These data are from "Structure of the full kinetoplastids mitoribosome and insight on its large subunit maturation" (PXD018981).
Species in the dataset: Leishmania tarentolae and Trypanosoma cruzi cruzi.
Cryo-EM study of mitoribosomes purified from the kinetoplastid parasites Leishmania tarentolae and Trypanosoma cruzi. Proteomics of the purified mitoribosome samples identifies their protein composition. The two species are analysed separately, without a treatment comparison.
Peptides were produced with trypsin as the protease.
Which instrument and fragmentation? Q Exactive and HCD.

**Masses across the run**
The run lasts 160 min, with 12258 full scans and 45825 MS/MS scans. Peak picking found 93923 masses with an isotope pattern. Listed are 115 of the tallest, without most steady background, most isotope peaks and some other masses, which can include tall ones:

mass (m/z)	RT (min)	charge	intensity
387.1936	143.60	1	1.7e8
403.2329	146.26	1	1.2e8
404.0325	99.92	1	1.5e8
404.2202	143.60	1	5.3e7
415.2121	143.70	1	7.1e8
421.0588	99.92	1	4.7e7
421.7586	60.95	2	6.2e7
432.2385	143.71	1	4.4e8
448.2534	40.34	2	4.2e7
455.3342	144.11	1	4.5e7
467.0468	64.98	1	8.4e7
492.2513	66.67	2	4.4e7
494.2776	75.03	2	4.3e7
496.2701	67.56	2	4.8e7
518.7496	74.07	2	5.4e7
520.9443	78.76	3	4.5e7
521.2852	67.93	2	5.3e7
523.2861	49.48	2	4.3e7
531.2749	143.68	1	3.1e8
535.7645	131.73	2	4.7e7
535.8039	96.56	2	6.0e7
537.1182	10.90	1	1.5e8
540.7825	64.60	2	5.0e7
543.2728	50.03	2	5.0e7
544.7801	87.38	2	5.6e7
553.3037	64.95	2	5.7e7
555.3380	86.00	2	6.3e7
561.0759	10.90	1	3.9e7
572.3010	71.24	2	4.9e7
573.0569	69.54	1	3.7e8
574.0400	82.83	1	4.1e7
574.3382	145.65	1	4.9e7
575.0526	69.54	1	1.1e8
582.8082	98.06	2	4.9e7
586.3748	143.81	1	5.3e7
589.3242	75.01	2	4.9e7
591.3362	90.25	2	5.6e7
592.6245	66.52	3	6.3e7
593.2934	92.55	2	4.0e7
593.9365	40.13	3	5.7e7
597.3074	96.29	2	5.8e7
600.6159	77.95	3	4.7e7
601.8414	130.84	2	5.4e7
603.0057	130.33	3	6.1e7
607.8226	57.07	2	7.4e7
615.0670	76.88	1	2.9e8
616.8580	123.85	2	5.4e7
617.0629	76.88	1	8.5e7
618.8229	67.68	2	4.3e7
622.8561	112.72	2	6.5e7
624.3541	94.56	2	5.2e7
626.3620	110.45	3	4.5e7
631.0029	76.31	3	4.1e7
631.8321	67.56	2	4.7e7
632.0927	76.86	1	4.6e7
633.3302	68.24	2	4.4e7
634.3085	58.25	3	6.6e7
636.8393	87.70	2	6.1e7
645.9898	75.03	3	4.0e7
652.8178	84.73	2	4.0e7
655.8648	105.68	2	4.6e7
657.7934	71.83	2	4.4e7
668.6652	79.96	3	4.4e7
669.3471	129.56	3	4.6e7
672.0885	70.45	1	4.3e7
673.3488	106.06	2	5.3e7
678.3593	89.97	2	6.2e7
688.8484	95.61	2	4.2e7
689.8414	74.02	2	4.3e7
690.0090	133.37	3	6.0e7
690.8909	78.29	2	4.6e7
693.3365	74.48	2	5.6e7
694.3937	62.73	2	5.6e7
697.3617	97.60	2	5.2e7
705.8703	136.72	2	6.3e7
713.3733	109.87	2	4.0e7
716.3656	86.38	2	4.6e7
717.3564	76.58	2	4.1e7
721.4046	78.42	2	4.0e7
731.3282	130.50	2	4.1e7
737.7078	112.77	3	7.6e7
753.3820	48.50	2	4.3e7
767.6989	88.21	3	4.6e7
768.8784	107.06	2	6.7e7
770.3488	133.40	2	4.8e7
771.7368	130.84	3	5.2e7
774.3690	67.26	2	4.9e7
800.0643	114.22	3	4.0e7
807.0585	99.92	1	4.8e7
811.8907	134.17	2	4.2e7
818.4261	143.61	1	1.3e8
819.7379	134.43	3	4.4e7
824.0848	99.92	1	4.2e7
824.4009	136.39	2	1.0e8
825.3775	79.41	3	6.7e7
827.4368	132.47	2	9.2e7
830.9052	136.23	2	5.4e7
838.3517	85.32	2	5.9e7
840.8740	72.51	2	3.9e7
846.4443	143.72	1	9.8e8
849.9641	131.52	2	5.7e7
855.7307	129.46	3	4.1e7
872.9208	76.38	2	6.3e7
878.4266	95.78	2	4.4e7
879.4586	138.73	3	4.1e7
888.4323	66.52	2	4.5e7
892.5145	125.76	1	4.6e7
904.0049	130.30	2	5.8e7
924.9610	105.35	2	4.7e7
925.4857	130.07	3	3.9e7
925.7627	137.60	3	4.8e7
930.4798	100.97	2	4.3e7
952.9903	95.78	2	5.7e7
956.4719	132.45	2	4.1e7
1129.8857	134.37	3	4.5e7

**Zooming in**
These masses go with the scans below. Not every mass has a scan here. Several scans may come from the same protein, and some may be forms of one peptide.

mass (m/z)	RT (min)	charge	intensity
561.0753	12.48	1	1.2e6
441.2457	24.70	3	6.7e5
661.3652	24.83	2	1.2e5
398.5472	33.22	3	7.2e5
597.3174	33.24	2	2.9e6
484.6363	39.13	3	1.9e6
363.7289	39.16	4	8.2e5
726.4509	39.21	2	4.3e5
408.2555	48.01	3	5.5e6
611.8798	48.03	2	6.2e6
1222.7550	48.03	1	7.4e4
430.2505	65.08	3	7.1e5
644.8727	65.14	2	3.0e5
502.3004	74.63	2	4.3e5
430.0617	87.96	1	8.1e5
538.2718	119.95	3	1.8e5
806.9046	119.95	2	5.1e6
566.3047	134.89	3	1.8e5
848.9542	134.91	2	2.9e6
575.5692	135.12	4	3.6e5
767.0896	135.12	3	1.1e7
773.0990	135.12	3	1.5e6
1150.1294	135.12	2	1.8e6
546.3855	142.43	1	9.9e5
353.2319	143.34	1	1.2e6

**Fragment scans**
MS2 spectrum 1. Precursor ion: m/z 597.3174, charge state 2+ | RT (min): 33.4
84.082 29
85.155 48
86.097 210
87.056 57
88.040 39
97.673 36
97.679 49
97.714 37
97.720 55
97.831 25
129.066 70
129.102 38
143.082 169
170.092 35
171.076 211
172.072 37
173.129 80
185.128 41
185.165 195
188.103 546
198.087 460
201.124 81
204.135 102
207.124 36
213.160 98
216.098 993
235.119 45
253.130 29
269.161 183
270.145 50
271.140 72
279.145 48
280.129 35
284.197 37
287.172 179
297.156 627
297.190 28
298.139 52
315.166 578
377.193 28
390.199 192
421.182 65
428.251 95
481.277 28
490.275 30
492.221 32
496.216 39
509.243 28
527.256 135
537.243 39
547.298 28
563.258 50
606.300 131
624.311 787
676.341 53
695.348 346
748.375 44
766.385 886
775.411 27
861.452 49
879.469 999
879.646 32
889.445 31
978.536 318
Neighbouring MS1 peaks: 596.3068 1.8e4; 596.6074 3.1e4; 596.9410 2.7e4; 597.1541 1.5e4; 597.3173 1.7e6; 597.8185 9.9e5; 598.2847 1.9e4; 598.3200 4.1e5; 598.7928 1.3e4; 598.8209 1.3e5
ID: NTVIAAPHGEGK - confident
Fragment ions: [(204.135, "y2+"), (390.199, "y4+"), (527.256, "y5+"), (624.311, "y6+"), (695.348, "y7+"), (766.385, "y8+"), (879.469, "y9+"), (978.536, "y10+"), (216.098, "b2+"), (315.166, "b3+"), (428.251, "b4+"), (861.452, "b9+"), (129.102, "y1-H2O+"), (509.243, "y5-H2O+"), (606.300, "y6-H2O+"), (748.375, "y8-H2O+"), (198.087, "b2-H2O+"), (297.156, "b3-H2O+"), (298.139, "b3-NH3+"), (481.277, "b5-H2O+"), (87.056, "a1+"), (188.103, "a2+"), (287.172, "a3+"), (143.082, "int(AA)"), (173.129, "int(TV-CO)"), (185.128, "int(IA)"), (185.165, "int(VI-CO)"), (201.124, "int(TV)"), (207.124, "int(PH-CO)"), (213.160, "int(VI)"), (235.119, "int(PH)"), (284.197, "int(VIA)"), (377.193, "int(AAPH)"), (421.182, "int(PHGE)"), (84.082, "immonium K-NH3"), (86.097, "immonium L/I")]

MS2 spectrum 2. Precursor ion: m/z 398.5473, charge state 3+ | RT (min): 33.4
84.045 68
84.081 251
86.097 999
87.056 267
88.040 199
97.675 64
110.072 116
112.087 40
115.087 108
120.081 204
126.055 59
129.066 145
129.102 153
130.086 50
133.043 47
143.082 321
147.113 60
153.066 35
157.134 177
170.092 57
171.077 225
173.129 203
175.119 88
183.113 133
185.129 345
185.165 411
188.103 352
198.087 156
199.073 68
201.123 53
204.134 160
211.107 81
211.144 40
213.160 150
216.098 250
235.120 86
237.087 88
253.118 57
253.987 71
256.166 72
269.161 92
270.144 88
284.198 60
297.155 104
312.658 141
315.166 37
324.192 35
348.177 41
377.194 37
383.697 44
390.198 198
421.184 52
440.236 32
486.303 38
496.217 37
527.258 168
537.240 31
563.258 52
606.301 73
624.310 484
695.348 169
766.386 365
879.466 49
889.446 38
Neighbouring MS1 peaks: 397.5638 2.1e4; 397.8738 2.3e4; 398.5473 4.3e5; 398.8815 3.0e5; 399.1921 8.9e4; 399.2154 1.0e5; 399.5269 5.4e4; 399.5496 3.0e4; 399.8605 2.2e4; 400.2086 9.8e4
Same neutral mass as scan 1, in a different charge state and at about the same time. Shared peaks include scan 1's b3+, y2+, y4+, y5+, y6+, y7+, y8+ and y9+.
ID: NTVIAAPHGEGK - confident
Fragment ions: [(147.113, "y1+"), (204.134, "y2+"), (390.198, "y4+"), (527.258, "y5+"), (624.310, "y6+"), (312.658, "y6++"), (695.348, "y7+"), (348.177, "y7++"), (766.386, "y8+"), (383.697, "y8++"), (879.466, "y9+"), (440.236, "y9++"), (216.098, "b2+"), (315.166, "b3+"), (129.102, "y1-H2O+"), (130.086, "y1-NH3+"), (606.301, "y6-H2O+"), (198.087, "b2-H2O+"), (199.073, "b2-NH3+"), (297.155, "b3-H2O+"), (87.056, "a1+"), (188.103, "a2+"), (115.087, "int(AA-CO)"), (143.082, "int(AA)"), (157.134, "int(IA-CO)"), (173.129, "int(TV-CO)"), (183.113, "int(TV-H2O)"), (185.129, "int(IA)"), (185.165, "int(VI-CO)"), (201.123, "int(TV)"), (213.160, "int(VI)"), (235.120, "int(PH)"), (256.166, "int(IAA)"), (284.198, "int(VIA)"), (377.194, "int(AAPH)"), (421.184, "int(PHGE)"), (84.045, "immonium E-H2O"), (84.081, "immonium K-NH3"), (86.097, "immonium L/I"), (110.072, "immonium H")]

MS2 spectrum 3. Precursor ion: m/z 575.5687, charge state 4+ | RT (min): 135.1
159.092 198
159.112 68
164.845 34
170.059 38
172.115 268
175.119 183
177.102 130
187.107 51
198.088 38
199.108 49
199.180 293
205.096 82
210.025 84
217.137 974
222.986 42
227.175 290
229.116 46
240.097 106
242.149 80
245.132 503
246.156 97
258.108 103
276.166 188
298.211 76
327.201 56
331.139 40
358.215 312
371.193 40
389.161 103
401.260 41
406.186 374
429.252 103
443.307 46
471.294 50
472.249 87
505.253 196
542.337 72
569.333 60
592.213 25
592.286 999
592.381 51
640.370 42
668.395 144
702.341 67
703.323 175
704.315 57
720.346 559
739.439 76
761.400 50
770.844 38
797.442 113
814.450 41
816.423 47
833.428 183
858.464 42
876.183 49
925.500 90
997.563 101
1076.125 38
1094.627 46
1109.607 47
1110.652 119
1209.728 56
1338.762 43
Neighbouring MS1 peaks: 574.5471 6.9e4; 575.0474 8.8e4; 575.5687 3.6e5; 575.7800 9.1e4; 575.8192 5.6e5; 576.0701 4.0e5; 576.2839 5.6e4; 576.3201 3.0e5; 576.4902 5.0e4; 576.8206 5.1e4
ID: MILLAPTKELVEQLQSVC[Carbamidomethyl]AR - confident
Fragment ions: [(175.119, "y1+"), (246.156, "y2+"), (406.186, "y3+"), (505.253, "y4+"), (592.286, "y5+"), (720.346, "y6+"), (833.428, "y7+"), (245.132, "b2+"), (358.215, "b3+"), (471.294, "b4+"), (542.337, "b5+"), (997.563, "b9+"), (1110.652, "b10+"), (1209.728, "b11+"), (1338.762, "b12+"), (389.161, "y3-NH3+"), (702.341, "y6-H2O+"), (703.323, "y6-NH3+"), (472.249, "y8-H2O++"), (217.137, "a2+"), (443.307, "a4+"), (159.112, "int(SV-CO)"), (187.107, "int(SV)"), (199.108, "int(PT)"), (199.180, "int(IL-CO)"), (227.175, "int(IL)"), (229.116, "int(VE)"), (240.097, "int(EQ-H2O)"), (242.149, "int(QL)"), (258.108, "int(EQ)"), (298.211, "int(LLA)"), (327.201, "int(PTK)"), (371.193, "int(EQL)"), (668.395, "int(PTKELV)")]

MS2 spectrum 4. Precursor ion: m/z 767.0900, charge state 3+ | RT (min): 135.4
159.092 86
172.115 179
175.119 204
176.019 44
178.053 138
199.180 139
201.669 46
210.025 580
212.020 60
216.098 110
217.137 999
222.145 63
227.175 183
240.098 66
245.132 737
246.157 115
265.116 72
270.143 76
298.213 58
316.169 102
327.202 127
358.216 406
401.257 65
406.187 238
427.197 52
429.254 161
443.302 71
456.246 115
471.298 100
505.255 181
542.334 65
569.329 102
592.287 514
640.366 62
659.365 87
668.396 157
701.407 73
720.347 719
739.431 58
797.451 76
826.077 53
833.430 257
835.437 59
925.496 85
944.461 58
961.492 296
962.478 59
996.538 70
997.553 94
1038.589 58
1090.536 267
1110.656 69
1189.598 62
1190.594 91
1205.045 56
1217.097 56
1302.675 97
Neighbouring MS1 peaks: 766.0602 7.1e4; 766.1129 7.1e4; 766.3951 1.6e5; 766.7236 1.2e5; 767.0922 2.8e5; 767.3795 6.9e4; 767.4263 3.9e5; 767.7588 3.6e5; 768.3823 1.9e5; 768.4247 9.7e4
The same neutral mass as scan 3, in a different charge state and at about the same time. The peaks in common include scan 3's b10+, y1+, y2+, y3+, y4+, y5+, y6+ and y7+.
ID: MILLAPTKELVEQLQSVC[Carbamidomethyl]AR - confident
Fragment ions: [(175.119, "y1+"), (246.157, "y2+"), (406.187, "y3+"), (505.255, "y4+"), (592.287, "y5+"), (720.347, "y6+"), (833.430, "y7+"), (961.492, "y8+"), (1090.536, "y9+"), (1189.598, "y10+"), (1302.675, "y11+"), (245.132, "b2+"), (358.216, "b3+"), (471.298, "b4+"), (542.334, "b5+"), (1110.656, "b10+"), (944.461, "y8-NH3+"), (217.137, "a2+"), (443.302, "a4+"), (199.180, "int(IL-CO)"), (216.098, "int(QS)"), (227.175, "int(IL)"), (270.143, "int(APT)"), (298.213, "int(LLA)"), (327.202, "int(PTK)"), (456.246, "int(PTKE)"), (569.329, "int(PTKEL)"), (668.396, "int(PTKELV)"), (1190.594, "y10+ 13C")]

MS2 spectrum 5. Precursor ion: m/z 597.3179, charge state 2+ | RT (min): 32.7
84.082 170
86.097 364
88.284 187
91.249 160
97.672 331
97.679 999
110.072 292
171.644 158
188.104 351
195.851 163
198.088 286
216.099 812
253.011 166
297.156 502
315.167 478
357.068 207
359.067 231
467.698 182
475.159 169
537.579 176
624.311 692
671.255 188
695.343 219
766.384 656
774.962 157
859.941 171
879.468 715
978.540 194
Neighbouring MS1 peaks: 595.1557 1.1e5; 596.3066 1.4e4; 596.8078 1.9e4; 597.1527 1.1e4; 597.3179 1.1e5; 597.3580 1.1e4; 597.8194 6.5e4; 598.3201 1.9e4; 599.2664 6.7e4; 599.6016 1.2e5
The same precursor as scan 1. Recurring here: scan 1's b2+, b3+, y6+, y7+, y8+, y9+ and y10+.
ID: NTVIAAPHGEGK - probable
Fragment ions: [(624.311, "y6+"), (695.343, "y7+"), (766.384, "y8+"), (879.468, "y9+"), (978.540, "y10+"), (216.099, "b2+"), (315.167, "b3+"), (198.088, "b2-H2O+"), (297.156, "b3-H2O+"), (188.104, "a2+"), (84.082, "immonium K-NH3"), (86.097, "immonium L/I"), (110.072, "immonium H")]

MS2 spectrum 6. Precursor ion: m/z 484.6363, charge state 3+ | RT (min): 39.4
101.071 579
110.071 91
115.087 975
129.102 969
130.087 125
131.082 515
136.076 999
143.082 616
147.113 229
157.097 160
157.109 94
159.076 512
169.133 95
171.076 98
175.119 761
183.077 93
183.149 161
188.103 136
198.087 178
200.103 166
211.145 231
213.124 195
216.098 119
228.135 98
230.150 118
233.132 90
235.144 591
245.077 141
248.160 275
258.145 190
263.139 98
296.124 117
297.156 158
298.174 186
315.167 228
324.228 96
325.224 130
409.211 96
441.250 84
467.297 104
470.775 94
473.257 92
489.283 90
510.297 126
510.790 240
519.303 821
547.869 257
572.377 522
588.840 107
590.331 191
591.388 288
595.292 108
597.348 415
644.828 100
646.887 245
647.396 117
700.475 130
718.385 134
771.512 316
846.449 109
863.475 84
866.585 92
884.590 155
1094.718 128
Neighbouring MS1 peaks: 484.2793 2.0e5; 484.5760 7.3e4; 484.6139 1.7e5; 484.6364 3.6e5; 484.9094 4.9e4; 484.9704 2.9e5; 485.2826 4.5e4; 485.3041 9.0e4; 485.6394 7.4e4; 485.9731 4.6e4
ID: AAQSPLLAKPVKTK - confident
Fragment ions: [(147.113, "y1+"), (248.160, "y2+"), (572.377, "y5+"), (700.475, "y6+"), (771.512, "y7+"), (884.590, "y8+"), (1094.718, "y10+"), (547.869, "y10++"), (591.388, "y11++"), (143.082, "b2+"), (489.283, "b10++"), (129.102, "y1-H2O+"), (130.087, "y1-NH3+"), (230.150, "y2-H2O+"), (866.585, "y8-H2O+"), (115.087, "a2+"), (298.174, "int(SPL)"), (324.228, "int(PLL)"), (325.224, "int(KPV)"), (101.071, "immonium Q")]

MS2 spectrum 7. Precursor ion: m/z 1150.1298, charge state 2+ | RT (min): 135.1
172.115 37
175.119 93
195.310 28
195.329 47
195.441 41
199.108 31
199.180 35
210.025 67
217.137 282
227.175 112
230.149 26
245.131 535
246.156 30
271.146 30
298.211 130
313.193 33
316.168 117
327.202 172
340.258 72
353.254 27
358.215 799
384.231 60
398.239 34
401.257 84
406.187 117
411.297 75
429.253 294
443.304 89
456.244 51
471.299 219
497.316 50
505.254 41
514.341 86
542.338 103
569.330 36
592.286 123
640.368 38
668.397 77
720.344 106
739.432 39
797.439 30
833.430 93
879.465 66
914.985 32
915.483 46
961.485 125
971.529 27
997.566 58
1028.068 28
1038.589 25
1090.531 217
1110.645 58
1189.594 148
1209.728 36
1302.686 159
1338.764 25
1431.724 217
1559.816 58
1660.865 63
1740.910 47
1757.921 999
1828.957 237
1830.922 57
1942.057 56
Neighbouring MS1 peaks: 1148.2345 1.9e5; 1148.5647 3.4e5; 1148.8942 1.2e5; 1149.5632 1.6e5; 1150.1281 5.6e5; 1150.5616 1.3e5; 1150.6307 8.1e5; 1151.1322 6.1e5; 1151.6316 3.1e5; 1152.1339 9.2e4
The same neutral mass as scan 3, in a different charge state and at about the same time. The peaks in common include scan 3's b12+, y1+, y2+, y3+, y4+, y5+, y6+ and y7+.
ID: MILLAPTKELVEQLQSVC[Carbamidomethyl]AR - confident
Fragment ions: [(175.119, "y1+"), (246.156, "y2+"), (406.187, "y3+"), (505.254, "y4+"), (592.286, "y5+"), (720.344, "y6+"), (833.430, "y7+"), (961.485, "y8+"), (1090.531, "y9+"), (1189.594, "y10+"), (1302.686, "y11+"), (1431.724, "y12+"), (1559.816, "y13+"), (1660.865, "y14+"), (1757.921, "y15+"), (879.465, "y15++"), (1828.957, "y16+"), (914.985, "y16++"), (1942.057, "y17+"), (971.529, "y17++"), (1028.068, "y18++"), (245.131, "b2+"), (358.215, "b3+"), (471.299, "b4+"), (542.338, "b5+"), (997.566, "b9+"), (1110.645, "b10+"), (1209.728, "b11+"), (1338.764, "b12+"), (1740.910, "y15-NH3+"), (217.137, "a2+"), (443.304, "a4+"), (514.341, "a5+"), (199.108, "int(PT)"), (199.180, "int(IL-CO)"), (227.175, "int(IL)"), (230.149, "int(TK)"), (298.211, "int(LLA)"), (327.202, "int(PTK)"), (340.258, "int(ILL)"), (398.239, "int(APTK)"), (411.297, "int(ILLA)"), (456.244, "int(PTKE)"), (569.330, "int(PTKEL)"), (668.397, "int(PTKELV)"), (915.483, "y16++ 13C")]

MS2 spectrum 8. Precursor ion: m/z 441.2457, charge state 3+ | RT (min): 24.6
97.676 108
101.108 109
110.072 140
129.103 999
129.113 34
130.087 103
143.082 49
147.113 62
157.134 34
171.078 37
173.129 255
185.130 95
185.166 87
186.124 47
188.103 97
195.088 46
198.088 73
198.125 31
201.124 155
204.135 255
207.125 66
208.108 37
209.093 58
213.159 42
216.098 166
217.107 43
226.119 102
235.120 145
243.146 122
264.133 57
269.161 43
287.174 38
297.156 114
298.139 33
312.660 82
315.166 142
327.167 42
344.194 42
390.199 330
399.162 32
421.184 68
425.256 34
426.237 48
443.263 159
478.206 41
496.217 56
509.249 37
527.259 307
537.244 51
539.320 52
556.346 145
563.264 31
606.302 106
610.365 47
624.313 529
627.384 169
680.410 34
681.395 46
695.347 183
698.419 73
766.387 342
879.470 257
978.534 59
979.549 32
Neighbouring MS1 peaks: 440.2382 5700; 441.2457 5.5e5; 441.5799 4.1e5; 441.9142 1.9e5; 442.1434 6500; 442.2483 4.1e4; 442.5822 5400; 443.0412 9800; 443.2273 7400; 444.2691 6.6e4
Compared with scan 5, this peptide measures about 128.09 Da heavier. Shared peaks include scan 5's y6+, y7+, y8+, y9+ and y10+. Shifted by that mass: scan 5's b2+ to 344.194 (b3+ here), b3+ to 443.263 (b4+ here).
ID: KNTVIAAPHGEGK - confident
Fragment ions: [(147.113, "y1+"), (204.135, "y2+"), (390.199, "y4+"), (527.259, "y5+"), (264.133, "y5++"), (624.313, "y6+"), (312.660, "y6++"), (695.347, "y7+"), (766.387, "y8+"), (879.470, "y9+"), (978.534, "y10+"), (243.146, "b2+"), (344.194, "b3+"), (443.263, "b4+"), (556.346, "b5+"), (627.384, "b6+"), (698.419, "b7+"), (129.103, "y1-H2O+"), (130.087, "y1-NH3+"), (186.124, "y2-H2O+"), (315.166, "y3-H2O+"), (509.249, "y5-H2O+"), (606.302, "y6-H2O+"), (226.119, "b2-NH3+"), (327.167, "b3-NH3+"), (425.256, "b4-H2O+"), (426.237, "b4-NH3+"), (539.320, "b5-NH3+"), (680.410, "b7-H2O+"), (681.395, "b7-NH3+"), (101.108, "a1+"), (143.082, "int(AA)"), (157.134, "int(IA-CO)"), (173.129, "int(TV-CO)"), (185.130, "int(IA)"), (185.166, "int(VI-CO)"), (188.103, "int(NT-CO)"), (195.088, "int(HG)"), (198.088, "int(NT-H2O)"), (201.124, "int(TV)"), (207.125, "int(PH-CO)"), (213.159, "int(VI)"), (216.098, "int(NT)"), (235.120, "int(PH)"), (421.184, "int(PHGE)"), (478.206, "int(PHGEG)"), (110.072, "immonium H")]

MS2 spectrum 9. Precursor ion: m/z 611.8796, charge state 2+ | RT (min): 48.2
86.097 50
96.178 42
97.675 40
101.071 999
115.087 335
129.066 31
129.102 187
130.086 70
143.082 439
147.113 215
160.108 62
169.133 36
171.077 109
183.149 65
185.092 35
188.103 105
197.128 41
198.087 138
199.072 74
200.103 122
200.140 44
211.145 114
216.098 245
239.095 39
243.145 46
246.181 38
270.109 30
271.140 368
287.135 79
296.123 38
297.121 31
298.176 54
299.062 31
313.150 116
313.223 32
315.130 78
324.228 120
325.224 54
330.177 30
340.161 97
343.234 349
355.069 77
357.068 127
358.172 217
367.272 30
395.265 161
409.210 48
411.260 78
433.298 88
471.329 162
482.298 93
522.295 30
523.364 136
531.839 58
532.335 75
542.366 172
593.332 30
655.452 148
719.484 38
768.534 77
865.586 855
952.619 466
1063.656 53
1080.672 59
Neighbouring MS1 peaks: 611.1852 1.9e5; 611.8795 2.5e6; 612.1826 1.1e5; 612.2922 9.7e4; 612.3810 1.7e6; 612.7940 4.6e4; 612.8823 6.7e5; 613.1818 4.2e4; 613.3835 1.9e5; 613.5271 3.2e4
Compared with scan 6, the neutral mass is about 229.14 Da lighter. Shared peaks include scan 6's b2+ and y1+. Moved by the same mass: that scan's y5+ to 343.234 (y3+ here), y6+ to 471.329 (y4+ here), y7+ to 542.366 (y5+ here), y8+ to 655.452 (y6+ here), y10+ to 865.586 (y8+ here).
ID: AAQSPLLAKPVK - confident
Fragment ions: [(147.113, "y1+"), (246.181, "y2+"), (343.234, "y3+"), (471.329, "y4+"), (542.366, "y5+"), (655.452, "y6+"), (768.534, "y7+"), (865.586, "y8+"), (433.298, "y8++"), (952.619, "y9+"), (1080.672, "y10+"), (143.082, "b2+"), (271.140, "b3+"), (358.172, "b4+"), (129.102, "y1-H2O+"), (130.086, "y1-NH3+"), (325.224, "y3-H2O+"), (1063.656, "y10-NH3+"), (531.839, "y10-H2O++"), (532.335, "y10-NH3++"), (340.161, "b4-H2O+"), (115.087, "a2+"), (243.145, "a3+"), (330.177, "a4+"), (169.133, "int(PV-CO)"), (183.149, "int(PL-CO)"), (185.092, "int(SP)"), (188.103, "int(QS-CO)"), (197.128, "int(PV)"), (198.087, "int(QS-H2O)"), (200.103, "int(AQ)"), (200.140, "int(AK)"), (211.145, "int(PL)"), (216.098, "int(QS)"), (287.135, "int(AQS)"), (298.176, "int(SPL)"), (313.150, "int(QSP)"), (313.223, "int(LAK)"), (324.228, "int(PLL)"), (395.265, "int(PLLA)"), (411.260, "int(SPLL)"), (523.364, "int(PLLAK)"), (86.097, "immonium L/I"), (101.071, "immonium Q")]

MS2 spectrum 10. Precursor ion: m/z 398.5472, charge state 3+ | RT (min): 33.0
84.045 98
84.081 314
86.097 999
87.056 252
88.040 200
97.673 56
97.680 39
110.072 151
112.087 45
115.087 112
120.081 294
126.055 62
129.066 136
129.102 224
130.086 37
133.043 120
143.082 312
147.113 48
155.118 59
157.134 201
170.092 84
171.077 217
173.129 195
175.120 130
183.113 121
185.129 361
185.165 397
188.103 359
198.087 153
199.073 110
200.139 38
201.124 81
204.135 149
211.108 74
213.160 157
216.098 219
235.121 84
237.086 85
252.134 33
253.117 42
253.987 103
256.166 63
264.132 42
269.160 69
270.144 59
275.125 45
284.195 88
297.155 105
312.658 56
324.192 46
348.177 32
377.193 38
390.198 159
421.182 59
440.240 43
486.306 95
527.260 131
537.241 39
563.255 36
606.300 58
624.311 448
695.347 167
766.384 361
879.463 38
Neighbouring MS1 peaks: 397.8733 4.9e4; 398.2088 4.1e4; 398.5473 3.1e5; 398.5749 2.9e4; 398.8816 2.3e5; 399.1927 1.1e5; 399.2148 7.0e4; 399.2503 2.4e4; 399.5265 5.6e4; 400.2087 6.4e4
The same precursor as scan 2 and at about the same time. Recurring here: that scan's y5+, y6+, y6++, y7+, y7++, y8+, y9+ and y9++.
ID: NTVIAAPHGEGK - confident
Fragment ions: [(147.113, "y1+"), (204.135, "y2+"), (390.198, "y4+"), (527.260, "y5+"), (264.132, "y5++"), (624.311, "y6+"), (312.658, "y6++"), (695.347, "y7+"), (348.177, "y7++"), (766.384, "y8+"), (879.463, "y9+"), (440.240, "y9++"), (216.098, "b2+"), (129.102, "y1-H2O+"), (130.086, "y1-NH3+"), (606.300, "y6-H2O+"), (198.087, "b2-H2O+"), (199.073, "b2-NH3+"), (297.155, "b3-H2O+"), (87.056, "a1+"), (188.103, "a2+"), (115.087, "int(AA-CO)"), (143.082, "int(AA)"), (157.134, "int(IA-CO)"), (173.129, "int(TV-CO)"), (183.113, "int(TV-H2O)"), (185.129, "int(IA)"), (185.165, "int(VI-CO)"), (201.124, "int(TV)"), (213.160, "int(VI)"), (235.121, "int(PH)"), (256.166, "int(IAA)"), (284.195, "int(VIA)"), (377.193, "int(AAPH)"), (421.182, "int(PHGE)"), (84.045, "immonium E-H2O"), (84.081, "immonium K-NH3"), (86.097, "immonium L/I"), (110.072, "immonium H")]

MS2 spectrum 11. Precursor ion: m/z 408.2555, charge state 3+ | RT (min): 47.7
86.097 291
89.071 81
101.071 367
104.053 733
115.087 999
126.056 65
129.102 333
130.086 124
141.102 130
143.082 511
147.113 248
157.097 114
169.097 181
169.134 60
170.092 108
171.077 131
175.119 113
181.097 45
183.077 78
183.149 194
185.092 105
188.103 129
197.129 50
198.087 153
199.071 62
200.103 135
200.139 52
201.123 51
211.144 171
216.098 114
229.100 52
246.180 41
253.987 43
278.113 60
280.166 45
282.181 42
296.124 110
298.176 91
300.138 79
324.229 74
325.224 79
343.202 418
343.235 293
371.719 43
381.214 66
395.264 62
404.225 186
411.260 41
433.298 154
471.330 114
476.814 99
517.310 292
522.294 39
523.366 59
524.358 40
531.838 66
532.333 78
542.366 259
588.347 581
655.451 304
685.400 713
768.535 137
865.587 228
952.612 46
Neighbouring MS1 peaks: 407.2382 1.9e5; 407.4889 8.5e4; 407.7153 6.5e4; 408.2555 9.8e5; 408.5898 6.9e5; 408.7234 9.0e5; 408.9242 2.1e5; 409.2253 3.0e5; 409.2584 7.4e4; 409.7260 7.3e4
Same neutral mass as scan 9, in a different charge state. Recurring here: that scan's y3+, y4+, y5+, y6+, y7+, y8+, y8++ and y9+.
ID: AAQSPLLAKPVK - confident
Fragment ions: [(147.113, "y1+"), (246.180, "y2+"), (343.235, "y3+"), (471.330, "y4+"), (542.366, "y5+"), (655.451, "y6+"), (768.535, "y7+"), (865.587, "y8+"), (433.298, "y8++"), (952.612, "y9+"), (476.814, "y9++"), (143.082, "b2+"), (129.102, "y1-H2O+"), (130.086, "y1-NH3+"), (325.224, "y3-H2O+"), (531.838, "y10-H2O++"), (532.333, "y10-NH3++"), (115.087, "a2+"), (280.166, "int(SPL-H2O)"), (298.176, "int(SPL)"), (324.229, "int(PLL)"), (395.264, "int(PLLA)"), (411.260, "int(SPLL)"), (86.097, "immonium L/I"), (101.071, "immonium Q")]
Likely also present: MPALTQR (2+), giving y1+ 175.119, b2+ 229.100, b3+ 300.138, y3+ 404.225, y4+ 517.310, y5+ 588.347, y6+ 685.400

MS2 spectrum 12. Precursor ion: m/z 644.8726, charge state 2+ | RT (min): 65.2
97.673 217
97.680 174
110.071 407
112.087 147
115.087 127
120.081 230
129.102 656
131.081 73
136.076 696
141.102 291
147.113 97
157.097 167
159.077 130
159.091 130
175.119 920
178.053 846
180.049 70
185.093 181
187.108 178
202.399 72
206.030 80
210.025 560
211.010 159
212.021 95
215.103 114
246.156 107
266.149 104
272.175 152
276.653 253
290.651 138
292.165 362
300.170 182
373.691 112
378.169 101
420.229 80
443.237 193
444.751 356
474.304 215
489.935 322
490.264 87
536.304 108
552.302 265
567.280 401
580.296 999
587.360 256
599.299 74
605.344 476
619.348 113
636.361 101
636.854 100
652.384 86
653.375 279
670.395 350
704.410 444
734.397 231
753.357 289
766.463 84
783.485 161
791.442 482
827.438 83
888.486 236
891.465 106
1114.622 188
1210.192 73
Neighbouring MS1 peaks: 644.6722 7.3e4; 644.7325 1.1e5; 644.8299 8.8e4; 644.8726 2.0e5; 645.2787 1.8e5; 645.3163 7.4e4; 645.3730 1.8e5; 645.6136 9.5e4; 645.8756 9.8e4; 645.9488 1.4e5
ID: DVYKIPLRER - confident
Fragment ions: [(175.119, "y1+"), (670.395, "y5+"), (783.485, "y6+"), (587.360, "y9++"), (215.103, "b2+"), (378.169, "b3+"), (619.348, "b5+"), (1114.622, "b9+"), (443.237, "y3-NH3+"), (652.384, "y5-H2O+"), (653.375, "y5-NH3+"), (766.463, "y6-NH3+"), (187.108, "a2+"), (636.361, "precursor-NH3++"), (112.087, "immonium R-NH3"), (136.076, "immonium Y")]

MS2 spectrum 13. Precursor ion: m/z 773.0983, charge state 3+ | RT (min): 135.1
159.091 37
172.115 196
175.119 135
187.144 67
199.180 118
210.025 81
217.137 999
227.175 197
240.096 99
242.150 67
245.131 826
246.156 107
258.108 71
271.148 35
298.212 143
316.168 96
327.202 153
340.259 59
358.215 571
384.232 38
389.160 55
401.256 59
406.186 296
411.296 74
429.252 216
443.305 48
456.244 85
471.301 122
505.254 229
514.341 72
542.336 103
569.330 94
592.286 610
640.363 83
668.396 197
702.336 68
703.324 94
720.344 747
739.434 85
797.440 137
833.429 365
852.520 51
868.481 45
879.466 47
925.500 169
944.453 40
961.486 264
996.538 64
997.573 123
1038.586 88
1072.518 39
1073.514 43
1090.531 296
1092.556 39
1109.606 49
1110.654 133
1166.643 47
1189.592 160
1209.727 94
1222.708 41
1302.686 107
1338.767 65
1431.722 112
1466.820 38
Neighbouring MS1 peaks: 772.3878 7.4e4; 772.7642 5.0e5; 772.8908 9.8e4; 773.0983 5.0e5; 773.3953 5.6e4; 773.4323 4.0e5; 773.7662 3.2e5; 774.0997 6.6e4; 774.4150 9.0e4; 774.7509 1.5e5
ID: MILLAP[Oxidation]TKELVEQLQSVC[Carbamidomethyl]AR selected as M+2 - probable
Fragment ions: [(175.119, "y1+"), (246.156, "y2+"), (406.186, "y3+"), (505.254, "y4+"), (592.286, "y5+"), (720.344, "y6+"), (833.429, "y7+"), (961.486, "y8+"), (1090.531, "y9+"), (1189.592, "y10+"), (1302.686, "y11+"), (1431.722, "y12+"), (245.131, "b2+"), (358.215, "b3+"), (471.301, "b4+"), (542.336, "b5+"), (389.160, "y3-NH3+"), (702.336, "y6-H2O+"), (703.324, "y6-NH3+"), (944.453, "y8-NH3+"), (1072.518, "y9-H2O+"), (996.538, "b9-NH3+"), (217.137, "a2+"), (443.305, "a4+"), (514.341, "a5+"), (199.180, "int(IL-CO)"), (227.175, "int(IL)"), (240.096, "int(EQ-H2O)"), (242.150, "int(QL)"), (258.108, "int(EQ)"), (298.212, "int(LLA)"), (340.259, "int(ILL)"), (411.296, "int(ILLA)"), (1073.514, "y9-H2O+ 13C")]

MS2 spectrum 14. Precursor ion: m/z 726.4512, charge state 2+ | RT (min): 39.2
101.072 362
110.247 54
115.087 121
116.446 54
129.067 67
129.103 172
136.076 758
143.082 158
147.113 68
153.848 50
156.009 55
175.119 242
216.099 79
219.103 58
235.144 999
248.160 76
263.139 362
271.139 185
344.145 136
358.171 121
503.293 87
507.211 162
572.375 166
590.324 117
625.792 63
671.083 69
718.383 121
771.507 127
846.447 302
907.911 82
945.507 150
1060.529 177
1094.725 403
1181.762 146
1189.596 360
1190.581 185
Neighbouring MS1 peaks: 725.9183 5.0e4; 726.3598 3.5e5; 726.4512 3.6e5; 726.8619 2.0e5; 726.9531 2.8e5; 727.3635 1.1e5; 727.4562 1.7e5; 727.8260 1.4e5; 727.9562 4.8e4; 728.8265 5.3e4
Same neutral mass as scan 6, at another charge and at about the same time. The peaks in common include scan 6's b2+, y1+, y2+, y5+, y7+ and y10+.
ID: AAQSPLLAKPVKTK - confident
Fragment ions: [(147.113, "y1+"), (248.160, "y2+"), (572.375, "y5+"), (771.507, "y7+"), (1094.725, "y10+"), (1181.762, "y11+"), (143.082, "b2+"), (271.139, "b3+"), (358.171, "b4+"), (129.103, "y1-H2O+"), (115.087, "a2+"), (101.072, "immonium Q")]
Likely also present: YVEDVQQSAKER (2+), giving y1+ 175.119, b2+ 263.139, y4+ 503.293, b4+ 507.211, y5+ 590.324, y6+ 718.383, y7+ 846.447, y8+ 945.507

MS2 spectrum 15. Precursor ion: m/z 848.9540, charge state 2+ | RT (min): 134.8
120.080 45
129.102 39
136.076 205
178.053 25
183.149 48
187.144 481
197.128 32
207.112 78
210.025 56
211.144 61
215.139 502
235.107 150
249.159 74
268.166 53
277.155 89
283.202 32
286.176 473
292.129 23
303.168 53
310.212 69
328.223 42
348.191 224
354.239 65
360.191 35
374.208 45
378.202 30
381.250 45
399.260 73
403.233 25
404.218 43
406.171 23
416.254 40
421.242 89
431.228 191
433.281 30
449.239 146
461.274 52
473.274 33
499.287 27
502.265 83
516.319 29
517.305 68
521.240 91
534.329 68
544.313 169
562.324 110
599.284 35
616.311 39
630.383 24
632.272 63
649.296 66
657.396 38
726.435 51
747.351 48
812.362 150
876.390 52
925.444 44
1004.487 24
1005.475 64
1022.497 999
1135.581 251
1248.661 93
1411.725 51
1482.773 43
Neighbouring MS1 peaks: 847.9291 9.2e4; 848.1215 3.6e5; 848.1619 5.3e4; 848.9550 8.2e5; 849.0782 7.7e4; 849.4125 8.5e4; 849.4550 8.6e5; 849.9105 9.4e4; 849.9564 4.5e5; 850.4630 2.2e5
ID: TLAYLLPLYQNMEK - confident
Fragment ions: [(521.240, "y4+"), (649.296, "y5+"), (812.362, "y6+"), (925.444, "y7+"), (1022.497, "y8+"), (1135.581, "y9+"), (1248.661, "y10+"), (1411.725, "y11+"), (1482.773, "y12+"), (215.139, "b2+"), (286.176, "b3+"), (449.239, "b4+"), (562.324, "b5+"), (129.102, "y1-H2O+"), (632.272, "y5-NH3+"), (1004.487, "y8-H2O+"), (1005.475, "y8-NH3+"), (197.128, "b2-H2O+"), (268.166, "b3-H2O+"), (431.228, "b4-H2O+"), (544.313, "b5-H2O+"), (657.396, "b6-H2O+"), (187.144, "a2+"), (421.242, "a4+"), (534.329, "a5+"), (183.149, "int(LP-CO)"), (207.112, "int(AY-CO)"), (211.144, "int(LP)"), (235.107, "int(AY)"), (249.159, "int(YL-CO)"), (277.155, "int(YL)"), (292.129, "int(YQ)"), (348.191, "int(LAY)"), (374.208, "int(PLY)"), (406.171, "int(YQN)"), (461.274, "int(LAYL)"), (502.265, "int(PLYQ)"), (616.311, "int(PLYQN)"), (747.351, "int(PLYQNM)"), (136.076, "immonium Y")]

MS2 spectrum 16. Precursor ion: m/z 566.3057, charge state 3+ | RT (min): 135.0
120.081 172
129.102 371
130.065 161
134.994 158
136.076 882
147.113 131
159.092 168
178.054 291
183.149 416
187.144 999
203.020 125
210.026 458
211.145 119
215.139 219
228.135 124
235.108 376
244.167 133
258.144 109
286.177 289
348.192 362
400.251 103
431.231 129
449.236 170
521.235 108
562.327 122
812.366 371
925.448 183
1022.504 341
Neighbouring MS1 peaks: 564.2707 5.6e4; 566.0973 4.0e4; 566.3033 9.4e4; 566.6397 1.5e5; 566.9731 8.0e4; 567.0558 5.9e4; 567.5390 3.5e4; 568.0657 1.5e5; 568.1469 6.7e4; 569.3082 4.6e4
The same neutral mass as scan 15, at another charge and at about the same time. Recurring here: that scan's b2+, b3+, b4+, b5+, y4+, y6+, y7+ and y8+.
ID: TLAYLLPLYQNMEK - confident
Fragment ions: [(147.113, "y1+"), (521.235, "y4+"), (812.366, "y6+"), (925.448, "y7+"), (1022.504, "y8+"), (215.139, "b2+"), (286.177, "b3+"), (449.236, "b4+"), (562.327, "b5+"), (129.102, "y1-H2O+"), (258.144, "y2-H2O+"), (431.231, "b4-H2O+"), (187.144, "a2+"), (183.149, "int(LP-CO)"), (211.145, "int(LP)"), (235.108, "int(AY)"), (348.192, "int(LAY)"), (136.076, "immonium Y")]

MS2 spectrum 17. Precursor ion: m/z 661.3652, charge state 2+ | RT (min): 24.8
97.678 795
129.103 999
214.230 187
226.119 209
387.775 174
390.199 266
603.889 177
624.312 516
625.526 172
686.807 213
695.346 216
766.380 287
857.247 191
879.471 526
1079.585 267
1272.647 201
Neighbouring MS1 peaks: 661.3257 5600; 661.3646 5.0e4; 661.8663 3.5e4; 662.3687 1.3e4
The same neutral mass as scan 8, at another charge and at about the same time. Recurring here: that scan's y4+, y6+, y7+, y8+ and y9+.
ID: KNTVIAAPHGEGK - confident
Fragment ions: [(390.199, "y4+"), (624.312, "y6+"), (695.346, "y7+"), (766.380, "y8+"), (879.471, "y9+"), (1079.585, "y11+"), (129.103, "y1-H2O+"), (226.119, "b2-NH3+")]

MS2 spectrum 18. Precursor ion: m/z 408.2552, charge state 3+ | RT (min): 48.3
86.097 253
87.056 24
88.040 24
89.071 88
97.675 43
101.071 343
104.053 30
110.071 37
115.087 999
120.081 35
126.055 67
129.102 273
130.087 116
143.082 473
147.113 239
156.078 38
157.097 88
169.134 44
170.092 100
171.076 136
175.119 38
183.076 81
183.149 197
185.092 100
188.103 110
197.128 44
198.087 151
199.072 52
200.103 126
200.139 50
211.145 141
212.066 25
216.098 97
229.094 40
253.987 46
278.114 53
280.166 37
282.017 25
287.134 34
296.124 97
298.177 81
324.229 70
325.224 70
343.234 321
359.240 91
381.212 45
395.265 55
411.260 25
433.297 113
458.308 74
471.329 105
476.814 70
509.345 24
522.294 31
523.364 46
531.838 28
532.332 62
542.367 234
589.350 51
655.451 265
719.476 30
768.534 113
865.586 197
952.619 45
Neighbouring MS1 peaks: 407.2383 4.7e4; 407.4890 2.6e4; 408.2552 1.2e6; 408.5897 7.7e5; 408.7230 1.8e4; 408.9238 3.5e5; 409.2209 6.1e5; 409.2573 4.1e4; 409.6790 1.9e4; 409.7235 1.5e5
The same neutral mass as scan 9, at another charge and at about the same time. The peaks in common include that scan's y3+, y4+, y5+, y6+, y7+, y8+, y8++ and y9+.
ID: AAQSPLLAKPVK - confident
Fragment ions: [(147.113, "y1+"), (343.234, "y3+"), (471.329, "y4+"), (542.367, "y5+"), (655.451, "y6+"), (768.534, "y7+"), (865.586, "y8+"), (433.297, "y8++"), (952.619, "y9+"), (476.814, "y9++"), (143.082, "b2+"), (129.102, "y1-H2O+"), (130.087, "y1-NH3+"), (325.224, "y3-H2O+"), (531.838, "y10-H2O++"), (532.332, "y10-NH3++"), (115.087, "a2+"), (157.097, "int(SP-CO)"), (169.134, "int(PV-CO)"), (183.149, "int(PL-CO)"), (185.092, "int(SP)"), (188.103, "int(QS-CO)"), (197.128, "int(PV)"), (198.087, "int(QS-H2O)"), (200.103, "int(AQ)"), (200.139, "int(AK)"), (211.145, "int(PL)"), (216.098, "int(QS)"), (280.166, "int(SPL-H2O)"), (287.134, "int(AQS)"), (298.177, "int(SPL)"), (324.229, "int(PLL)"), (395.265, "int(PLLA)"), (411.260, "int(SPLL)"), (523.364, "int(PLLAK)"), (86.097, "immonium L/I"), (101.071, "immonium Q")]

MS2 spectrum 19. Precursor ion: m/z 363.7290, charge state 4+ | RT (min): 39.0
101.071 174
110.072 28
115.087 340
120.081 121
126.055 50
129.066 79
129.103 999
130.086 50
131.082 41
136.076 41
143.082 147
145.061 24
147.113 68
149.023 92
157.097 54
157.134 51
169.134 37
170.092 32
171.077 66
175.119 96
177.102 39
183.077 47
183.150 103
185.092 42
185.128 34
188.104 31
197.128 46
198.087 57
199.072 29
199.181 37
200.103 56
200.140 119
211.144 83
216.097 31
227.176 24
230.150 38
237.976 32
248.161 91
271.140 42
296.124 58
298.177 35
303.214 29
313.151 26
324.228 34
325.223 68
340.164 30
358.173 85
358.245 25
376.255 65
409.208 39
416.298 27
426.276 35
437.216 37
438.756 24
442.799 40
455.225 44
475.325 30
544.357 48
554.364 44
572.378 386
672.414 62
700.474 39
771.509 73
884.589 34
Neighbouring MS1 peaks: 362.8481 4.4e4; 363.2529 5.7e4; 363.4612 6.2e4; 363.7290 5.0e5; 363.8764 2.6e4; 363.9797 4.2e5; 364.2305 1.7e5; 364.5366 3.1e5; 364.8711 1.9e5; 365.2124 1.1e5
Same neutral mass as scan 6, in a different charge state and at about the same time. The peaks in common include scan 6's b2+, y1+, y2+, y5+, y6+, y7+ and y8+.
ID: AAQSPLLAKPVKTK - confident
Fragment ions: [(147.113, "y1+"), (248.161, "y2+"), (376.255, "y3+"), (475.325, "y4+"), (572.378, "y5+"), (700.474, "y6+"), (771.509, "y7+"), (884.589, "y8+"), (442.799, "y8++"), (143.082, "b2+"), (271.140, "b3+"), (358.173, "b4+"), (455.225, "b5+"), (129.103, "y1-H2O+"), (130.086, "y1-NH3+"), (230.150, "y2-H2O+"), (358.245, "y3-H2O+"), (554.364, "y5-H2O+"), (340.164, "b4-H2O+"), (437.216, "b5-H2O+"), (115.087, "a2+"), (298.177, "int(SPL)"), (313.151, "int(QSP)"), (324.228, "int(PLL)"), (325.223, "int(KPV)"), (101.071, "immonium Q")]
Likely also present: AGSGFQQLKR (3+), giving b2+ 129.066, y1+ 175.119, b3+ 216.097, y2+ 303.214, y3+ 416.298, y4+ 544.357, y5+ 672.414

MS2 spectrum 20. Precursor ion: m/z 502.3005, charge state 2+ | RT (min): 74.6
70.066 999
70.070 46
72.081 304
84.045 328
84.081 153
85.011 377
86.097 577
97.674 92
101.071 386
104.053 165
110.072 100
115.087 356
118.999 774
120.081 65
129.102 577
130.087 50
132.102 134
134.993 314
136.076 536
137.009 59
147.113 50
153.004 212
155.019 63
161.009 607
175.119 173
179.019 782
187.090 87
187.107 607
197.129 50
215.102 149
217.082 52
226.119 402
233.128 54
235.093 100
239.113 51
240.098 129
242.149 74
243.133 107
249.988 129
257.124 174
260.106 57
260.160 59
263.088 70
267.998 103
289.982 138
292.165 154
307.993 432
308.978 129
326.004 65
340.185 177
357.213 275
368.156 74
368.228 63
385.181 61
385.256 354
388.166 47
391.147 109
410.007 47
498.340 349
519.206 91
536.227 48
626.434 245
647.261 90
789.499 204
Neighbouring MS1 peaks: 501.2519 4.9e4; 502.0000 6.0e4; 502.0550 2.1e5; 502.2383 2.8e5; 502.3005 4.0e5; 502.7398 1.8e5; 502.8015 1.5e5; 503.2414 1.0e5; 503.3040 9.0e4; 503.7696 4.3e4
Relative to scan 12, this peptide measures about 285.14 Da lighter. Shared peaks include that scan's b2+ and y1+. Moved by the same mass: that scan's y5+ to 385.256 (y3+ here), y6+ to 498.340 (y4+ here).
ID: DVYKIPLR - confident
Fragment ions: [(175.119, "y1+"), (385.256, "y3+"), (498.340, "y4+"), (626.434, "y5+"), (789.499, "y6+"), (215.102, "b2+"), (368.228, "y3-NH3+"), (187.107, "a2+"), (70.066, "immonium P"), (72.081, "immonium V"), (84.081, "immonium K-NH3"), (86.097, "immonium L/I"), (136.076, "immonium Y")]
Likely also present: MMQQQPQL (2+), giving y1+ 132.102, y2+ 260.160, b2+ 263.088, y3+ 357.213, b3+ 391.147, b4+ 519.206, b5+ 647.261

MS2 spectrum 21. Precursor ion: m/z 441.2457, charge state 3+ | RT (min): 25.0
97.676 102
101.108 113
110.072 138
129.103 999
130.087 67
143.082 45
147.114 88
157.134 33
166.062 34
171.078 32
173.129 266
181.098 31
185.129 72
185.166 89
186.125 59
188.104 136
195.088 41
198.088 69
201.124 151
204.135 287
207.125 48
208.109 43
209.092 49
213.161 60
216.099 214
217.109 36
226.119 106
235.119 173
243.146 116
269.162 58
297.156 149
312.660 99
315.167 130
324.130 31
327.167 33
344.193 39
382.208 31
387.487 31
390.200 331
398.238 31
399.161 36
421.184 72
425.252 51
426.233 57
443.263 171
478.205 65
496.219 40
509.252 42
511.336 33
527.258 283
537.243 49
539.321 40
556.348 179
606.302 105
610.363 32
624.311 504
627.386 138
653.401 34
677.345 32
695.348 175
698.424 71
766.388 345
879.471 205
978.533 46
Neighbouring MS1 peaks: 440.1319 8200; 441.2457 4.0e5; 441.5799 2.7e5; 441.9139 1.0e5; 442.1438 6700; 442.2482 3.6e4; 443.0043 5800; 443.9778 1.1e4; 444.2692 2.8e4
The same precursor as scan 8 and at about the same time. Recurring here: that scan's y4+, y5+, y6+, y6++, y7+, y8+, y9+ and y10+.
ID: KNTVIAAPHGEGK - confident
Fragment ions: [(147.114, "y1+"), (204.135, "y2+"), (390.200, "y4+"), (527.258, "y5+"), (624.311, "y6+"), (312.660, "y6++"), (695.348, "y7+"), (766.388, "y8+"), (879.471, "y9+"), (978.533, "y10+"), (243.146, "b2+"), (344.193, "b3+"), (443.263, "b4+"), (556.348, "b5+"), (627.386, "b6+"), (698.424, "b7+"), (398.238, "b8++"), (129.103, "y1-H2O+"), (130.087, "y1-NH3+"), (186.125, "y2-H2O+"), (315.167, "y3-H2O+"), (509.252, "y5-H2O+"), (606.302, "y6-H2O+"), (677.345, "y7-H2O+"), (226.119, "b2-NH3+"), (327.167, "b3-NH3+"), (425.252, "b4-H2O+"), (426.233, "b4-NH3+"), (539.321, "b5-NH3+"), (610.363, "b6-NH3+"), (101.108, "a1+"), (143.082, "int(AA)"), (157.134, "int(IA-CO)"), (173.129, "int(TV-CO)"), (185.129, "int(IA)"), (185.166, "int(VI-CO)"), (188.104, "int(NT-CO)"), (195.088, "int(HG)"), (198.088, "int(NT-H2O)"), (201.124, "int(TV)"), (207.125, "int(PH-CO)"), (213.161, "int(VI)"), (216.099, "int(NT)"), (235.119, "int(PH)"), (324.130, "int(HGE)"), (421.184, "int(PHGE)"), (478.205, "int(PHGEG)"), (110.072, "immonium H")]

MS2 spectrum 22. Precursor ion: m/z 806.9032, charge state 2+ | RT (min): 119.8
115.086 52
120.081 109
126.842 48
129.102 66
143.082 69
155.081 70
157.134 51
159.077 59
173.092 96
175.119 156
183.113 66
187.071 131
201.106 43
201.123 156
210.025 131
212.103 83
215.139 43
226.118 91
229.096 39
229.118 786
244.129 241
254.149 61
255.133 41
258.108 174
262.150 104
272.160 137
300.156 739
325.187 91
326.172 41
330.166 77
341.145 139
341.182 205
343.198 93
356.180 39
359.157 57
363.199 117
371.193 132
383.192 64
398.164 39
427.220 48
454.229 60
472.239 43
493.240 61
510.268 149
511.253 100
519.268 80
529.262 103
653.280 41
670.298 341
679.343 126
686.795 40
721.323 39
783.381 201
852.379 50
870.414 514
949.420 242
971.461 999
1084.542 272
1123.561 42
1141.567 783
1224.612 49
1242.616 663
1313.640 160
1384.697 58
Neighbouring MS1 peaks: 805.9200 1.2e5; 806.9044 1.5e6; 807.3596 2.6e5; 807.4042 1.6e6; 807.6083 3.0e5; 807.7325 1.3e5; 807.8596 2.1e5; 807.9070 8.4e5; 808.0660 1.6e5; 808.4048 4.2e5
ID: LDAATGLTSLC[Carbamidomethyl]FTSR - confident
Fragment ions: [(175.119, "y1+"), (262.150, "y2+"), (363.199, "y3+"), (510.268, "y4+"), (670.298, "y5+"), (783.381, "y6+"), (870.414, "y7+"), (971.461, "y8+"), (1084.542, "y9+"), (1141.567, "y10+"), (1242.616, "y11+"), (1313.640, "y12+"), (1384.697, "y13+"), (229.118, "b2+"), (300.156, "b3+"), (371.193, "b4+"), (472.239, "b5+"), (529.262, "b6+"), (493.240, "y4-NH3+"), (1123.561, "y10-H2O+"), (1224.612, "y11-H2O+"), (454.229, "b5-H2O+"), (511.253, "b6-H2O+"), (201.123, "a2+"), (272.160, "a3+"), (343.198, "a4+"), (115.086, "int(AA-CO)"), (143.082, "int(AA)"), (155.081, "int(AT-H2O)"), (159.077, "int(TG)"), (173.092, "int(AT)"), (187.071, "int(DA)"), (215.139, "int(LT)"), (226.118, "int(AAT-H2O)"), (244.129, "int(AAT)"), (258.108, "int(DAA)"), (359.157, "int(DAAT)"), (120.081, "immonium F")]

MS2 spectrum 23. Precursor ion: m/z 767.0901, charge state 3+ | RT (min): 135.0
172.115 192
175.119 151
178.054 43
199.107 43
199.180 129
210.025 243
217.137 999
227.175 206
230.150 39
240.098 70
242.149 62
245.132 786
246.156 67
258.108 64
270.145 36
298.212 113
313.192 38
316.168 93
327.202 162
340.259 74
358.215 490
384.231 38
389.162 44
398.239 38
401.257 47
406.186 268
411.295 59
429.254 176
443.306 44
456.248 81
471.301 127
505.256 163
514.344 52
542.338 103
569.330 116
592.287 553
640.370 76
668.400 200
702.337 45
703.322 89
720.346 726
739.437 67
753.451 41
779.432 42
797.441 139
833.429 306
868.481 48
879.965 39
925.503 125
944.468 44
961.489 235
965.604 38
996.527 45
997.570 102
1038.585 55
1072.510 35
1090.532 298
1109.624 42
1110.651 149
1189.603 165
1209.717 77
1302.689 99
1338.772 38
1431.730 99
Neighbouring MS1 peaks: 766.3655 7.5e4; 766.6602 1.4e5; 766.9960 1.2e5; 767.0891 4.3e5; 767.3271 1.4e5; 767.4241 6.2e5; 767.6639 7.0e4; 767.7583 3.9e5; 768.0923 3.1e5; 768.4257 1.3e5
Same precursor as scan 4 and at about the same time. Shared peaks include that scan's y4+, y5+, y6+, y7+, y8+, y9+, y10+ and y11+.
ID: MILLAPTKELVEQLQSVC[Carbamidomethyl]AR - confident
Fragment ions: [(175.119, "y1+"), (246.156, "y2+"), (406.186, "y3+"), (505.256, "y4+"), (592.287, "y5+"), (720.346, "y6+"), (833.429, "y7+"), (961.489, "y8+"), (1090.532, "y9+"), (1189.603, "y10+"), (1302.689, "y11+"), (1431.730, "y12+"), (245.132, "b2+"), (358.215, "b3+"), (471.301, "b4+"), (542.338, "b5+"), (997.570, "b9+"), (1110.651, "b10+"), (1338.772, "b12+"), (389.162, "y3-NH3+"), (702.337, "y6-H2O+"), (703.322, "y6-NH3+"), (944.468, "y8-NH3+"), (217.137, "a2+"), (443.306, "a4+"), (514.344, "a5+"), (199.107, "int(PT)"), (199.180, "int(IL-CO)"), (227.175, "int(IL)"), (230.150, "int(TK)"), (240.098, "int(EQ-H2O)"), (242.149, "int(QL)"), (258.108, "int(EQ)"), (270.145, "int(APT)"), (298.212, "int(LLA)"), (327.202, "int(PTK)"), (340.259, "int(ILL)"), (398.239, "int(APTK)"), (411.295, "int(ILLA)"), (456.248, "int(PTKE)"), (569.330, "int(PTKEL)"), (668.400, "int(PTKELV)")]

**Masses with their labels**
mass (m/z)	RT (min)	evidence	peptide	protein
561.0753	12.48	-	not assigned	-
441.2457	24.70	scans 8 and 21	KNTVIAAPHGEGK	Dead/DEAH box helicase-like protein (A0A640KF27)
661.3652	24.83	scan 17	KNTVIAAPHGEGK	Dead/DEAH box helicase-like protein (A0A640KF27)
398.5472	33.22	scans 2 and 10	NTVIAAPHGEGK	Dead/DEAH box helicase-like protein (A0A640KF27)
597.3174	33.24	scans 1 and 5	NTVIAAPHGEGK	Dead/DEAH box helicase-like protein (A0A640KF27)
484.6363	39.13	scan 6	AAQSPLLAKPVKTK	Dead/DEAH box helicase-like protein (A0A640KF27)
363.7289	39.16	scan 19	AAQSPLLAKPVKTK	Dead/DEAH box helicase-like protein (A0A640KF27)
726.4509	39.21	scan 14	AAQSPLLAKPVKTK	Dead/DEAH box helicase-like protein (A0A640KF27)
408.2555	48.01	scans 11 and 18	AAQSPLLAKPVK	Dead/DEAH box helicase-like protein (A0A640KF27)
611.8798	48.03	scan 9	AAQSPLLAKPVK	Dead/DEAH box helicase-like protein (A0A640KF27)
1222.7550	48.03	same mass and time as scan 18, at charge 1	AAQSPLLAKPVK	Dead/DEAH box helicase-like protein (A0A640KF27)
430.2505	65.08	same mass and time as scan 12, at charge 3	DVYKIPLRER	Dead/DEAH box helicase-like protein (A0A640KF27)
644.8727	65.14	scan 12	DVYKIPLRER	Dead/DEAH box helicase-like protein (A0A640KF27)
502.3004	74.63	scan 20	DVYKIPLR	Dead/DEAH box helicase-like protein (A0A640KF27)
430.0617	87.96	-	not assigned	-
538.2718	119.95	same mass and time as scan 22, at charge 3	LDAATGLTSLC[Carbamidomethyl]FTSR	Dead/DEAH box helicase-like protein (A0A640KF27)
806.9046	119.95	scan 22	LDAATGLTSLC[Carbamidomethyl]FTSR	Dead/DEAH box helicase-like protein (A0A640KF27)
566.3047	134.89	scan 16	TLAYLLPLYQNMEK	Dead/DEAH box helicase-like protein (A0A640KF27)
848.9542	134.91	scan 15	TLAYLLPLYQNMEK	Dead/DEAH box helicase-like protein (A0A640KF27)
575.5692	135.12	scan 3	MILLAPTKELVEQLQSVC[Carbamidomethyl]AR	Dead/DEAH box helicase-like protein (A0A640KF27)
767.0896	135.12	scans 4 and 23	MILLAPTKELVEQLQSVC[Carbamidomethyl]AR	Dead/DEAH box helicase-like protein (A0A640KF27)
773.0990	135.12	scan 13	MILLAP[Oxidation]TKELVEQLQSVC[Carbamidomethyl]AR selected as M+2	Dead/DEAH box helicase-like protein (A0A640KF27)
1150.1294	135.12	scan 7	MILLAPTKELVEQLQSVC[Carbamidomethyl]AR	Dead/DEAH box helicase-like protein (A0A640KF27)
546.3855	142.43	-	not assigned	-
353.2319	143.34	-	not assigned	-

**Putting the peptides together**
- Scans 1, 2, 3, 4, 5, 6, 7, 8, 9, 10, 11, 12, 13, 14, 15, 16, 17, 18, 19, 20, 21, 22 and 23: 9 peptides of Dead/DEAH box helicase-like protein (LtaPh_0908600, A0A640KF27). These scans cover residues 96-109, 150-176, 179-188 and 192-226 of its 769 residues.